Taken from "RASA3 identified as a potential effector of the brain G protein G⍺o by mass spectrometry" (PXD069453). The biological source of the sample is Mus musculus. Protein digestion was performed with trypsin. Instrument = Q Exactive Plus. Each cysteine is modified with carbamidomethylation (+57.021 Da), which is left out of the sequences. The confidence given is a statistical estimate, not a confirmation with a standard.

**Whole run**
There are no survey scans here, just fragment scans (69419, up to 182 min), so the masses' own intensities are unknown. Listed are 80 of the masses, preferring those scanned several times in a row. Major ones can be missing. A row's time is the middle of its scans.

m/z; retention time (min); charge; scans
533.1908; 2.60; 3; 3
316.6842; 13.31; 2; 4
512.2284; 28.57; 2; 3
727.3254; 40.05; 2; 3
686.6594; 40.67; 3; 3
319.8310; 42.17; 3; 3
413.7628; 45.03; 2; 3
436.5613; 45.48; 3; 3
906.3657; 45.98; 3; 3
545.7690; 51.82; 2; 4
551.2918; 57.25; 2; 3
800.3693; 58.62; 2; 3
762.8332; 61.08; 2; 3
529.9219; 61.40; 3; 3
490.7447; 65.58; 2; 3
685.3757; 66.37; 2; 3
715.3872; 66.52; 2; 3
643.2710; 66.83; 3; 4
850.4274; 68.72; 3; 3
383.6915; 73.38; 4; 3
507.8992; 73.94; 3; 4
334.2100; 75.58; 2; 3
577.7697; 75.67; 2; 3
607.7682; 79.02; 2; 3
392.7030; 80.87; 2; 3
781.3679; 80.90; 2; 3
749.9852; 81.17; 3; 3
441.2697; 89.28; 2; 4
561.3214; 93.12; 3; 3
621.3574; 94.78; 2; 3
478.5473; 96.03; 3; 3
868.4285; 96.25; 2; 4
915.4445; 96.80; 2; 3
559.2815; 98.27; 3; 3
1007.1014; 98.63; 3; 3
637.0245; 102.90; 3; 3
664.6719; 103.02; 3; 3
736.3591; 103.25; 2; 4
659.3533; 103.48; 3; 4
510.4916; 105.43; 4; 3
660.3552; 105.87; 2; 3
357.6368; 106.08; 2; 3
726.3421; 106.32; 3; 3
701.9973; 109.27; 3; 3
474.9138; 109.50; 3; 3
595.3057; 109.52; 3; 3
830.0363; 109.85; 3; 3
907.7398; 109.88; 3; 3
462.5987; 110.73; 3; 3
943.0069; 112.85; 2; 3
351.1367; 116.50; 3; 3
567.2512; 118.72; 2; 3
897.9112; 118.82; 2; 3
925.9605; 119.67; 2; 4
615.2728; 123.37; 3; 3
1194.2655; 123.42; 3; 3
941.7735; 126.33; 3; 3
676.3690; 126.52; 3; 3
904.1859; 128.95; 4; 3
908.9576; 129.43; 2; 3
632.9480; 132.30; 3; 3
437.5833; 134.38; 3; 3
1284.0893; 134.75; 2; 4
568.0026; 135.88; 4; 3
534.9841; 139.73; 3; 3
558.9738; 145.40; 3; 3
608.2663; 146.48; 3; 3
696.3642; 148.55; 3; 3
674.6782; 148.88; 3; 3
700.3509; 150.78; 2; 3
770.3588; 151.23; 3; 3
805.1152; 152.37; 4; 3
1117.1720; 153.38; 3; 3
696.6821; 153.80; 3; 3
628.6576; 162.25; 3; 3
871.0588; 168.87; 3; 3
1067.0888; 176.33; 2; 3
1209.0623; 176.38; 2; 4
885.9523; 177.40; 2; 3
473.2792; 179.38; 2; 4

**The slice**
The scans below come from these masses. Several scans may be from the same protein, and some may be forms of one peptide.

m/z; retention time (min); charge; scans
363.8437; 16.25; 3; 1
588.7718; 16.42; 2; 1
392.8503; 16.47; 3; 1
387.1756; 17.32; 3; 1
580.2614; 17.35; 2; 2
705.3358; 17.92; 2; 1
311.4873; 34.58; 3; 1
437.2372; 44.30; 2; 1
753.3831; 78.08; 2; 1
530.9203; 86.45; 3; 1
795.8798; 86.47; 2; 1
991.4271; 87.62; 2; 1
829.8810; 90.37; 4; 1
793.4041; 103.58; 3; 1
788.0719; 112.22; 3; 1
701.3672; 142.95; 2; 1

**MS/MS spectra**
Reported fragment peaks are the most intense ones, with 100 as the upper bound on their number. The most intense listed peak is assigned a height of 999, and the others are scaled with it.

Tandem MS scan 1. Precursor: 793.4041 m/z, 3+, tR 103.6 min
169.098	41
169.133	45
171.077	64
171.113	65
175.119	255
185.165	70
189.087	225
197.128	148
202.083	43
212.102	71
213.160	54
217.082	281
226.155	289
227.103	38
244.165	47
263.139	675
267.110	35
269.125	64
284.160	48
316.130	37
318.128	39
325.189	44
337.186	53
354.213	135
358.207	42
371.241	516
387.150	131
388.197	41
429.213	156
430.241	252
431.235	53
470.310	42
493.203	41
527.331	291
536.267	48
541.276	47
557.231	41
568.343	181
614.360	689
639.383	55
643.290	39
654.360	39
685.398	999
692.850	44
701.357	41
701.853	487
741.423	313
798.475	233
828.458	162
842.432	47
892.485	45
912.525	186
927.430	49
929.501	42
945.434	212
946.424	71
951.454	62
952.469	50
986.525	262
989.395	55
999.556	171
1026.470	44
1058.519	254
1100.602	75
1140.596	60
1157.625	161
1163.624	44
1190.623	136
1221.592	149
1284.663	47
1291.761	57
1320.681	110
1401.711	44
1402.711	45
Matched peaks: y1 175.12 | y3 371.24 | y4 470.31 | y5 527.33 | y6 614.36 | y7 685.40 | y8 798.48 | y9 912.53 | y10 999.56 | y11 1100.60 | y12 1157.63 | y13 1320.68 | b2 217.08 | b3 318.13 | b8 945.43 | b9 1058.52 | b10 1221.59 | y3-NH3 354.21 | y12-NH3 1140.60 | b4-H2O 387.15 | b8-H2O 927.43 | b18-NH3++ 946.42 | a2 189.09 | internal-VP-CO 169.13 | internal-VP 197.13 | internal-SN 202.08 | internal-PK 226.16 | internal-PW[+31.9898] 316.13 | internal-PW[+31.9898]I 429.21 | internal-PKPW[+31.9898] 541.28 | internal-PKPW[+31.9898]I 654.36
What it could be:
* SETSPKPW[+31.9898]IYGTSNLASGVPVR | 85%
Protein: Immunoglobulin kappa variable 4-53 (Igkv4-53, A0A0G2JFC6)

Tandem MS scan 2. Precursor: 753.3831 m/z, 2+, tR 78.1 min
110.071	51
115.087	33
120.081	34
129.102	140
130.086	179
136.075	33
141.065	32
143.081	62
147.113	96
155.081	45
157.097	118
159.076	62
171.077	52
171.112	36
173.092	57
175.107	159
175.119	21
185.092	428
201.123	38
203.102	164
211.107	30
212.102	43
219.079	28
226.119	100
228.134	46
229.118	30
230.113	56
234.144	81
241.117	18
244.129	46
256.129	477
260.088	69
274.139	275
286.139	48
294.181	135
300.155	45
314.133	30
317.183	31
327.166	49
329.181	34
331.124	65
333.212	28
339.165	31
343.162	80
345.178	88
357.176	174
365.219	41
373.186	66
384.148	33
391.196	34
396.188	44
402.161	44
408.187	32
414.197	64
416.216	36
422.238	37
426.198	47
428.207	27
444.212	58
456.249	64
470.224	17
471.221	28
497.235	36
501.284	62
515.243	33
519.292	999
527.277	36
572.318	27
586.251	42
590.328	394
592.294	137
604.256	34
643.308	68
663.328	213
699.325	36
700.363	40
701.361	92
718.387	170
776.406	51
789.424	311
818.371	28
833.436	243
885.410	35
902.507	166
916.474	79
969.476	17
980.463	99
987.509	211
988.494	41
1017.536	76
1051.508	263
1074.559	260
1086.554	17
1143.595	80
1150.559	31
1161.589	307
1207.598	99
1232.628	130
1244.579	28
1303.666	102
Matched peaks: y1 147.11 | y2 294.18 | y3 365.22 | y4 422.24 | y5 519.29 | y6 590.33 | y7 718.39 | y8 789.42 | y9 902.51 | y10 1017.54 | y11 1074.56 | y12 1161.59 | y13 1232.63 | y14 1303.67 | b2 203.10 | b3 274.14 | b4 345.18 | b7 604.26 | y1-H2O 129.10 | y1-NH3 130.09 | y7-NH3 701.36 | b2-H2O 185.09 | b3-H2O 256.13 | b4-H2O 327.17 | b5-H2O 414.20 | b6-H2O 471.22 | b7-H2O 586.25 | b8-H2O 699.33 | a2 175.11 | a4 317.18 | internal-AA-CO 115.09 | internal-AS-H2O 141.07 | internal-AA 143.08 | internal-PG 155.08 | internal-AS 159.08 | internal-TA 173.09 | internal-DL-CO 201.12 | internal-AAS-H2O 212.10 | internal-APG 226.12 | internal-DL 229.12 | internal-AAS 230.11 | internal-TAA 244.13 | internal-SGD 260.09 | internal-GDL 286.14 | internal-ASGD 331.12 | internal-PGAF 373.19 | Imm-F 120.08
What it could be:
* TTAASGDLAQAPGAFK | 99%
Protein: Microtubule-associated protein 2 (Map2, P20357)
Probable co-eluting peptide: ADIGVAM[+15.9949]GIAGSDVSK [z=2] - y2 234.14 | b3 300.16 | y3 333.21 | b4 357.18 | y6 592.29 | y7 663.33 | y9 833.44 | y11 1051.51 | y13 1207.60

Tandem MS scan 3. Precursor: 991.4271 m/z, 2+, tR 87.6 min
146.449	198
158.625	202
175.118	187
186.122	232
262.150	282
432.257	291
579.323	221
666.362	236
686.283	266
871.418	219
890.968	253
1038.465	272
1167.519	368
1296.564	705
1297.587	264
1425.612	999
Matched peaks: y1 175.12 | y2 262.15 | y4 432.26 | y5 579.32 | y6 666.36 | y9 1038.47 | y10 1167.52 | y11 1296.56 | y12 1425.61 | b6 686.28 | internal-GK 186.12
What it could be:
* [-17.0265]-QEMGKEEEENESFGLSR | 99%
Protein: Nexilin (Nexn, Q7TPW1)

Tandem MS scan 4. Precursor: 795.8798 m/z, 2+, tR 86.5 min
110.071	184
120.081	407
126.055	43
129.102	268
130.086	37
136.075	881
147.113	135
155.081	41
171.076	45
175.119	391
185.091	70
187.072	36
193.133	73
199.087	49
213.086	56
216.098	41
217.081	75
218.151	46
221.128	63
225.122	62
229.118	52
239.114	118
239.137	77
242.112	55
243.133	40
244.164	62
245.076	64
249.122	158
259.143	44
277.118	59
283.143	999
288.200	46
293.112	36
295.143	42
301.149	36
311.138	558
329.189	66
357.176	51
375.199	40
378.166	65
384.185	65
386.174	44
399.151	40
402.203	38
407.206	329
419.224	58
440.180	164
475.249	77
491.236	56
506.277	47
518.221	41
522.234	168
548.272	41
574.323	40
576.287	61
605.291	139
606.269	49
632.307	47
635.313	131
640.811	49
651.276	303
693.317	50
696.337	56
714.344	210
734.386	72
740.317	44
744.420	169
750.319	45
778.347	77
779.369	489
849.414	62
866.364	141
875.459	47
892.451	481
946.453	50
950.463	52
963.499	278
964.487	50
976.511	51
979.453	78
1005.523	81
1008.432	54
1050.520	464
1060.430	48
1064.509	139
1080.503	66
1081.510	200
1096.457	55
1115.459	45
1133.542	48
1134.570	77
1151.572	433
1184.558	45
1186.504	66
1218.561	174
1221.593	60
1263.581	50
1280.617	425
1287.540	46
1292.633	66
Matched peaks: y1 175.12 | y3 407.21 | y4 522.23 | y5 651.28 | y6 779.37 | y7 892.45 | y8 963.50 | y9 1050.52 | y10 1151.57 | y10++ 576.29 | y11 1280.62 | y11++ 640.81 | y12++ 714.34 | b2 311.14 | b3 440.18 | b10 1184.56 | y2-NH3 259.14 | y8-NH3 946.45 | y11-NH3 1263.58 | a2 283.14 | internal-ED-CO 217.08 | internal-ED 245.08 | internal-FE-CO 249.12 | internal-FE 277.12 | internal-FET 378.17 | Imm-F 120.08 | Imm-Y 136.08
What it could be:
* YFETSALKEDMTR | 99%
Protein: Microtubule-associated protein 2 (Map2, P20357)

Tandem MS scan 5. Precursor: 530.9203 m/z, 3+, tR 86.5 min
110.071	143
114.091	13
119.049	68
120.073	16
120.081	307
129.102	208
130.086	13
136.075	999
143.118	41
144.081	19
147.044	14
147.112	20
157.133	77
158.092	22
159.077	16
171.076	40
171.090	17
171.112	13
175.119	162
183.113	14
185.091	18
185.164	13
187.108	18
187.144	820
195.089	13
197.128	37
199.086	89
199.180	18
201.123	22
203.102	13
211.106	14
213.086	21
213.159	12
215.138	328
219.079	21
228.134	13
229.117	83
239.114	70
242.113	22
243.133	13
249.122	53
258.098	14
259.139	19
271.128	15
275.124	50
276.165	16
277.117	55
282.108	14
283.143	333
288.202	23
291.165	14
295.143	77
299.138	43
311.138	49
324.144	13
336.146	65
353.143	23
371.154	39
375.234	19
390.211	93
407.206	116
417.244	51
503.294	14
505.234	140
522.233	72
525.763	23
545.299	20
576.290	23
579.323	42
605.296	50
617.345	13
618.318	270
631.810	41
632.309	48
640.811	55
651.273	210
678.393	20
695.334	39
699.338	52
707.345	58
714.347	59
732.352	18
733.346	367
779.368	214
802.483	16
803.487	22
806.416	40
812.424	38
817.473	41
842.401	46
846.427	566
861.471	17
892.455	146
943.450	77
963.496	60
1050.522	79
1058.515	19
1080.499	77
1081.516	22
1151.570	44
The same neutral mass as scan 4, in a different charge state and at about the same time. Recurring here: scan 4's y6, y7, y8, y9, y10, y10++, y11++ and y12++.
Matched peaks: y1 175.12 | y2 276.17 | y3 407.21 | y4 522.23 | y5 651.27 | y6 779.37 | y7 892.46 | y8 963.50 | y9 1050.52 | y9++ 525.76 | y10 1151.57 | y10++ 576.29 | y11++ 640.81 | y12++ 714.35 | b2 311.14 | y1-NH3 158.09 | y2-NH3 259.14 | y11-H2O++ 631.81 | a2 283.14 | Imm-F 120.08 | Imm-Y 136.08 | y11-H2O++ iso1 632.31
What it could be:
* YFETSALKEDMTR | 99%
Protein: Microtubule-associated protein 2 (Map2, P20357)
Probable co-eluting peptide: TLLDIDNTR [z=2] - b2 215.14 | y3 390.21 | y4 505.23 | y5 618.32 | y6 733.35 | y7 846.43

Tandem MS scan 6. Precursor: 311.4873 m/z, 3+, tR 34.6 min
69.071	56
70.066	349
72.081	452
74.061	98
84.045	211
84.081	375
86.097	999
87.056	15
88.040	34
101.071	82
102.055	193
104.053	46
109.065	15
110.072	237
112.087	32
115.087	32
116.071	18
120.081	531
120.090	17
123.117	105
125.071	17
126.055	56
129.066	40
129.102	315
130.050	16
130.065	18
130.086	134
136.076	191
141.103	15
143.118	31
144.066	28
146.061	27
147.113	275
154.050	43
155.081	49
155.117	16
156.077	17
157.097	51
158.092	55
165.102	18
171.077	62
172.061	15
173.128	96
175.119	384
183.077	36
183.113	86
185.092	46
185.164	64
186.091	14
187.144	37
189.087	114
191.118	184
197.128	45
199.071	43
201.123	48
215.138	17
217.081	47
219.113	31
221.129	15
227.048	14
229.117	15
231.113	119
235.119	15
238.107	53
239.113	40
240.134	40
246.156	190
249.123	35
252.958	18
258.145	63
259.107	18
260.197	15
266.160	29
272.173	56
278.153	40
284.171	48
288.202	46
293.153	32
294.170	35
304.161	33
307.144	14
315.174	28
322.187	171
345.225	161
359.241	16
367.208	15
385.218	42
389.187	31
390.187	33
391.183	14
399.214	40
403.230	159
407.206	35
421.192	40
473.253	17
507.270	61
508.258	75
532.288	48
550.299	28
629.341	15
Matched peaks: y1 147.11 | y1++ 74.06 | y2 284.17 | y3 385.22 | y4 532.29 | y5 629.34 | y5++ 315.17 | b2 217.08 | y1-H2O 129.10 | y1-NH3 130.09 | y2-H2O 266.16 | y3-H2O 367.21 | b2-H2O 199.07 | a2 189.09 | Imm-P 70.07 | Imm-E-H2O 84.05 | Imm-K-NH3 84.08 | Imm-E 102.06 | Imm-H 110.07 | Imm-F 120.08
What it could be:
* SESPFTHK | 99%
Protein: Nexilin (Nexn, Q7TPW1)

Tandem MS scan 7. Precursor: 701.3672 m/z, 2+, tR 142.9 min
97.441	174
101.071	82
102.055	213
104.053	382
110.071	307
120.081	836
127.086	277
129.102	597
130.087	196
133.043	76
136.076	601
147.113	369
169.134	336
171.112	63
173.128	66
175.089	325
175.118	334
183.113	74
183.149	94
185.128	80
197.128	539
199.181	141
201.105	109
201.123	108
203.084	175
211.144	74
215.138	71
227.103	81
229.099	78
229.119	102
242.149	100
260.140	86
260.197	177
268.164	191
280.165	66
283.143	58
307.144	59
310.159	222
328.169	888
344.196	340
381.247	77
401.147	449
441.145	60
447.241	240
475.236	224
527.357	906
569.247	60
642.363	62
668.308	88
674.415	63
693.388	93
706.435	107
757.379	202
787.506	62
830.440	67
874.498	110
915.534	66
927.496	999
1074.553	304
Matched peaks: y1 147.11 | y2 260.20 | y5 527.36 | y8 830.44 | y9 927.50 | y10 1074.55 | b2 229.10 | b3 328.17 | b4 475.24 | y1-H2O 129.10 | y1-NH3 130.09 | b3-H2O 310.16 | a2 201.11 | a4 447.24 | internal-PV-CO 169.13 | internal-AV 171.11 | internal-PV 197.13 | internal-PAV 268.16 | internal-PVF 344.20 | internal-PAVL 381.25 | internal-PGMD 401.15 | Imm-M 104.05 | Imm-F 120.08
What it could be:
* MPVFPGMDPAVLK | 99%
Protein: Uncharacterized protein KIAA1671 (Kiaa1671, Q8BRV5)

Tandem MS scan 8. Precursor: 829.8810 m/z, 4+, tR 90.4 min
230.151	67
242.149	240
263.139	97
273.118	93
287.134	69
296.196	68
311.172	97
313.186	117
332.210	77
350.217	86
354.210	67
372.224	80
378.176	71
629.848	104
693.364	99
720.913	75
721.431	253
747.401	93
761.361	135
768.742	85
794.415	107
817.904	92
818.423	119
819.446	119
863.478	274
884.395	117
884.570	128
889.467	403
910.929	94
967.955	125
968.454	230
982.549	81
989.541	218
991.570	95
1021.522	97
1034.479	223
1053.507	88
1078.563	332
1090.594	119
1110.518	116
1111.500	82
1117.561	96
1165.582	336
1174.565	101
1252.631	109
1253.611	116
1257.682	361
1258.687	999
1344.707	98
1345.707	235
Matched peaks: y14++ 761.36 | y15++ 817.90 | y17++ 910.93 | y18++ 968.45 | y20++ 1053.51 | y21++ 1110.52 | y29+++ 1034.48 | b3 273.12
What it could be:
* SQGTYSDTKENGIN[+0.9840]GELTSADRETAEEVSAR | 65%
* SQGTYSDTKEN[+0.9840]GINGELTSADRETAEEVSAR | 15%
Protein: Microtubule-associated protein 2 (Map2, P20357)

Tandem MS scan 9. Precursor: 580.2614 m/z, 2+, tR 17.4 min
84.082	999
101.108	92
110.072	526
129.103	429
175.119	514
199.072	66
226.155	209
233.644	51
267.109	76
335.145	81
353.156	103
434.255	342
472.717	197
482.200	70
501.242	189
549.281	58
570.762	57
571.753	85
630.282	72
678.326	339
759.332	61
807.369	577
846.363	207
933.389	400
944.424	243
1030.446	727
Matched peaks: y1 175.12 | y3 434.26 | y4 549.28 | y5 678.33 | y6 807.37 | y7 944.42 | y7++ 472.72 | b3 353.16 | b4 482.20 | b2-NH3 199.07 | b3-H2O 335.15 | parent-NH3++ 571.75 | internal-HE 267.11 | Imm-K-NH3 84.08 | Imm-K 101.11 | Imm-H 110.07
What it could be:
* TNHEEDKMR | 99%
Protein: Nexilin (Nexn, Q7TPW1)

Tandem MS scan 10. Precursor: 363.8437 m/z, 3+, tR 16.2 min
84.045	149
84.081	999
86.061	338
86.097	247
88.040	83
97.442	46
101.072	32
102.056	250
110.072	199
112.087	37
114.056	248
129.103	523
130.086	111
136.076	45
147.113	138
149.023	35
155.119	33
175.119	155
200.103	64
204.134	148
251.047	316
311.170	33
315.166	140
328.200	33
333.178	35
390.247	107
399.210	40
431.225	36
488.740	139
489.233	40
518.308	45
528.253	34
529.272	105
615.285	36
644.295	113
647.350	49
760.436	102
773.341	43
Matched peaks: y1 147.11 | y2 204.13 | y3 333.18 | y7++ 431.23 | y8++ 488.74 | b1 114.06 | y1-H2O 129.10 | y1-NH3 130.09 | y3-H2O 315.17 | a1 86.06 | internal-DERK 529.27 | Imm-E-H2O 84.05 | Imm-K-NH3 84.08 | Imm-D 88.04 | Imm-E 102.06 | Imm-R-NH3 112.09
What it could be:
* [+42.0106]-ADERKDEGK | 99%
Protein: Microtubule-associated protein 2 (Map2, P20357)

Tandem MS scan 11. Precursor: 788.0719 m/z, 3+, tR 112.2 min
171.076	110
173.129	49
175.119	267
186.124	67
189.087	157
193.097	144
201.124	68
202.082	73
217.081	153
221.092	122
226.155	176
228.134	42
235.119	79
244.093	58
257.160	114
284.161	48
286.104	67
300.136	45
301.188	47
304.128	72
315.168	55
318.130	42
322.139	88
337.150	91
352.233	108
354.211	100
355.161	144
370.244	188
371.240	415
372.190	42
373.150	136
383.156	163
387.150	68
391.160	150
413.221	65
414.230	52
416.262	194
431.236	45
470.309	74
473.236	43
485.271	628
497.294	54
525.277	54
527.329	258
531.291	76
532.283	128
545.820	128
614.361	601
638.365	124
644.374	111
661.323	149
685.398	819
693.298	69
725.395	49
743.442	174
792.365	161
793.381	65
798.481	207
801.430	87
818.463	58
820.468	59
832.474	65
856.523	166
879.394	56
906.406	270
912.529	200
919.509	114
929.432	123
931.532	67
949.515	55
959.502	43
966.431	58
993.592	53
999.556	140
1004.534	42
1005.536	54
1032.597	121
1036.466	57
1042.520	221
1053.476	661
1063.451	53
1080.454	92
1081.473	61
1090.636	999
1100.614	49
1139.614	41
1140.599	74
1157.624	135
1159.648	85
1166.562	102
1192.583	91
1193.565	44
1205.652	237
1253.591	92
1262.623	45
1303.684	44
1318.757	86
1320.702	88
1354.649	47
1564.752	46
Relative to scan 1, the neutral mass is about 16.00 Da lighter. Shared peaks include that scan's y6, y7, y8, y9, y10, y11, y12 and y13. Moved by the same mass: scan 1's b8 to 929.43, b9 to 1042.52.
Matched peaks: y1 175.12 | y3 371.24 | y3++ 186.12 | y4 470.31 | y5 527.33 | y6 614.36 | y7 685.40 | y8 798.48 | y9 912.53 | y10 999.56 | y11 1100.61 | y12 1157.62 | y13 1320.70 | b2 217.08 | b3 318.13 | b8 929.43 | b9 1042.52 | y2-NH3 257.16 | y3-NH3 354.21 | y12-H2O 1139.61 | y12-NH3 1140.60 | b4-H2O 387.15 | a2 189.09 | internal-YGT-H2O 304.13 | internal-SNL 315.17 | internal-YGT 322.14 | internal-PKPW[+15.9949]I 638.37 | internal-PKPW[+15.9949]IY 801.43
What it could be:
* SETSPKPW[+15.9949]IYGTSNLASGVPVR | 50%
* SETSP[+15.9949]KPWIYGTSNLASGVPVR | 10%
* SETSPKP[+15.9949]WIYGTSNLASGVPVR | 10%
Protein: Immunoglobulin kappa variable 4-53 (Igkv4-53, A0A0G2JFC6), if the peptide is right

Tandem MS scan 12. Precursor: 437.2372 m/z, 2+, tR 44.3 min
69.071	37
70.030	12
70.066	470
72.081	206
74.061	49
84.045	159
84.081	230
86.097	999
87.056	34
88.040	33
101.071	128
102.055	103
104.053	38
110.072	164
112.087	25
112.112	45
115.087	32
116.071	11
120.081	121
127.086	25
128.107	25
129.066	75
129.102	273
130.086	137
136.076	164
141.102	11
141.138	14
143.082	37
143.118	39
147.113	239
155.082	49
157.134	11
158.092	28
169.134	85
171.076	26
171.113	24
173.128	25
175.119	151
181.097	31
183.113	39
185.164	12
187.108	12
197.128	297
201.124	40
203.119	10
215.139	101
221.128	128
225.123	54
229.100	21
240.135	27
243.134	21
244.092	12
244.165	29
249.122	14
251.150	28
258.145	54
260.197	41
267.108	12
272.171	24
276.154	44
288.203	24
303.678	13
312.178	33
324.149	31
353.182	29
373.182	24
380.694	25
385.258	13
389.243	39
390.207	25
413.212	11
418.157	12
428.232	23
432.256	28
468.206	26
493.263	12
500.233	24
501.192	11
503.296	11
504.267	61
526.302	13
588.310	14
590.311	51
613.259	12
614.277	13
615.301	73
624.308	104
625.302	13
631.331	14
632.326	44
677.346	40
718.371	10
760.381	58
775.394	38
Matched peaks: no assignments
What it could be: unknown

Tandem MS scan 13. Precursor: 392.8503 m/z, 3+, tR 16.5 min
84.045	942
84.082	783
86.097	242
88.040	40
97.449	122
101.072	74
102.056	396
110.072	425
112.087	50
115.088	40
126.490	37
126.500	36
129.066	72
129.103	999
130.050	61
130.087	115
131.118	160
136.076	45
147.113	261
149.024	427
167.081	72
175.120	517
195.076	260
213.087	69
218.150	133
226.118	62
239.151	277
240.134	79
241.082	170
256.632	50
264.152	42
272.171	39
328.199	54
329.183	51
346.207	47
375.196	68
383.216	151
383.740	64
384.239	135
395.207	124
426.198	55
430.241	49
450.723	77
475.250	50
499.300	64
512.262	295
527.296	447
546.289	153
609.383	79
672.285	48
Matched peaks: y1 147.11 | y2 218.15 | y3 346.21 | y4 475.25 | y5 546.29 | y7++ 395.21 | y1-H2O 129.10 | y1-NH3 130.09 | y3-H2O 328.20 | y3-NH3 329.18 | y8-H2O++ 450.72 | b2-H2O 241.08 | a1 102.06 | Imm-E-H2O 84.05 | Imm-K-NH3 84.08 | Imm-D 88.04 | Imm-Q 101.07
What it could be:
* EEEDKAEQAK | 99%
Protein: Microtubule-associated protein 2 (Map2, P20357)

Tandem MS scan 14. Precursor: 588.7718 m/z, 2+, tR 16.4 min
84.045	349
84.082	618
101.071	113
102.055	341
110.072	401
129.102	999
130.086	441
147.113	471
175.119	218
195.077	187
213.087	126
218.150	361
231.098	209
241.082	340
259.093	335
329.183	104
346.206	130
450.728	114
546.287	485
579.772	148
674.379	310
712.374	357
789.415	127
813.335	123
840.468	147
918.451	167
The same neutral mass as scan 13, at another charge and at about the same time. Recurring here: that scan's y1, y2, y3 and y5.
Matched peaks: y1 147.11 | y2 218.15 | y3 346.21 | y5 546.29 | y6 674.38 | y7 789.42 | y8 918.45 | b2 259.09 | y1-H2O 129.10 | y1-NH3 130.09 | y3-NH3 329.18 | y8-H2O++ 450.73 | b2-H2O 241.08 | b7-H2O 813.34 | a1 102.06 | a2 231.10 | parent-H2O++ 579.77 | Imm-E-H2O 84.05 | Imm-K-NH3 84.08 | Imm-Q 101.07
What it could be:
* EEEDKAEQAK | 99%
Protein: Microtubule-associated protein 2 (Map2, P20357)

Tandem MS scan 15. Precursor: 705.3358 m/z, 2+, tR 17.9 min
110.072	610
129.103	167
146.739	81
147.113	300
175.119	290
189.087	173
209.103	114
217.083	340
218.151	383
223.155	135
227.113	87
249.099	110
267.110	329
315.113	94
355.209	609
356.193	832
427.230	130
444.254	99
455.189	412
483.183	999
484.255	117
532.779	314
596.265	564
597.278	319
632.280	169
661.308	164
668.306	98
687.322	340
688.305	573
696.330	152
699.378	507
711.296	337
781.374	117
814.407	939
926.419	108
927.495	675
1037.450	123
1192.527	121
Matched peaks: y1 147.11 | y2 218.15 | y3 355.21 | y4 484.26 | y6 699.38 | y7 814.41 | y8 927.50 | y9++ 532.78 | b2 217.08 | b4 483.18 | b5 596.27 | b6 711.30 | b8 926.42 | b10 1192.53 | b11++ 632.28 | y1-H2O 129.10 | b9-H2O 1037.45 | a2 189.09 | a4 455.19 | parent-H2O++ 696.33 | internal-HA 209.10 | internal-EH-H2O 249.10 | internal-EH 267.11 | Imm-H 110.07
What it could be:
* SEEHIDSKEHAK | 99%
Protein: Microtubule-associated protein 2 (Map2, P20357)

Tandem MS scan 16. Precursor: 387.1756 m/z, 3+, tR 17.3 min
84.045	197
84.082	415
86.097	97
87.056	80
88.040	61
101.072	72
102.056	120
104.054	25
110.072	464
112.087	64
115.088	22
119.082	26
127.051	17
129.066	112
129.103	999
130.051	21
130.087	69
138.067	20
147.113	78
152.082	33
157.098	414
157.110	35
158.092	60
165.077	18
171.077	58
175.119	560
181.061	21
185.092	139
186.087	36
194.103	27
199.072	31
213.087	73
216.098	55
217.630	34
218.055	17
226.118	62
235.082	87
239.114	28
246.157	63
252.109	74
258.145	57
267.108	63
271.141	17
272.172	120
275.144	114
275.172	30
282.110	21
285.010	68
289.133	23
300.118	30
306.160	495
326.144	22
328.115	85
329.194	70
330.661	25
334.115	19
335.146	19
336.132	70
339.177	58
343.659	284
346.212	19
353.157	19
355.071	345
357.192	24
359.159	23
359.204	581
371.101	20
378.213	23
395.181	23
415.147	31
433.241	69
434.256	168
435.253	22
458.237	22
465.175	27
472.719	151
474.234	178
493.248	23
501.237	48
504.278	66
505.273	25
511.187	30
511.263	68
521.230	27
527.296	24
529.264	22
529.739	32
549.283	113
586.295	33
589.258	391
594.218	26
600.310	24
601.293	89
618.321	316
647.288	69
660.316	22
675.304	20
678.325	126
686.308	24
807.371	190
The same neutral mass as scan 9, at another charge and at about the same time. Shared peaks include that scan's b3, y1, y3, y4, y5, y6 and y7++.
Matched peaks: y1 175.12 | y2 306.16 | y3 434.26 | y3++ 217.63 | y4 549.28 | y4++ 275.14 | y5 678.33 | y6 807.37 | y7++ 472.72 | y8++ 529.74 | b2 216.10 | b3 353.16 | y1-H2O 157.11 | y1-NH3 158.09 | y2-NH3 289.13 | y5-H2O 660.32 | y5-H2O++ 330.66 | y6-H2O++ 395.18 | y8-NH3++ 521.23 | b2-NH3 199.07 | b3-H2O 335.15 | b3-NH3 336.13 | b4-NH3 465.18 | b5-NH3 594.22 | Imm-E-H2O 84.05 | Imm-K-NH3 84.08 | Imm-N 87.06 | Imm-D 88.04 | Imm-E 102.06 | Imm-M 104.05 | Imm-H 110.07 | Imm-R-NH3 112.09
What it could be:
* TNHEEDKMR | 99%
Protein: Nexilin (Nexn, Q7TPW1)

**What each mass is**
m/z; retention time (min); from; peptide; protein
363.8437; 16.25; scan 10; [+42.0106]-ADERKDEGK; Map2
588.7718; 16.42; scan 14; EEEDKAEQAK; Map2
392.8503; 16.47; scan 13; EEEDKAEQAK; Map2
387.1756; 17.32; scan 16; TNHEEDKMR; Nexn
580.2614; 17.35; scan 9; TNHEEDKMR; Nexn
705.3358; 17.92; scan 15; SEEHIDSKEHAK; Map2
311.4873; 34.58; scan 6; SESPFTHK; Nexn
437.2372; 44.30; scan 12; unlabelled; -
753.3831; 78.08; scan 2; TTAASGDLAQAPGAFK; Map2
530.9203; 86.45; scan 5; YFETSALKEDMTR; Map2
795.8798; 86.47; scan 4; YFETSALKEDMTR; Map2
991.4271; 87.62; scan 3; [-17.0265]-QEMGKEEEENESFGLSR; Nexn
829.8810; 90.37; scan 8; SQGTYSDTKENGIN[+0.9840]GELTSADRETAEEVSAR (site uncertain); Map2
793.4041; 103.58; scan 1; SETSPKPW[+31.9898]IYGTSNLASGVPVR; Igkv4-53
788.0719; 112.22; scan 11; SETSPKPW[+15.9949]IYGTSNLASGVPVR (uncertain); Igkv4-53, if the peptide is right
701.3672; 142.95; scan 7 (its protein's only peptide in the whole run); MPVFPGMDPAVLK; Kiaa1671 (rests on one peptide)

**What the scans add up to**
- Scans 2, 4, 5, 8, 10, 13, 14 and 15: 6 peptides of Microtubule-associated protein 2 (Map2, P20357). These scans cover residues 2-10, 63-93, 570-582, 766-775, 969-980 and 1511-1526 of its 1828 residues.
- Scans 3, 6, 9 and 16: 3 peptides of Nexilin (Nexn, Q7TPW1). These scans cover residues 136-144, 344-360 and 434-441 of its 607 residues.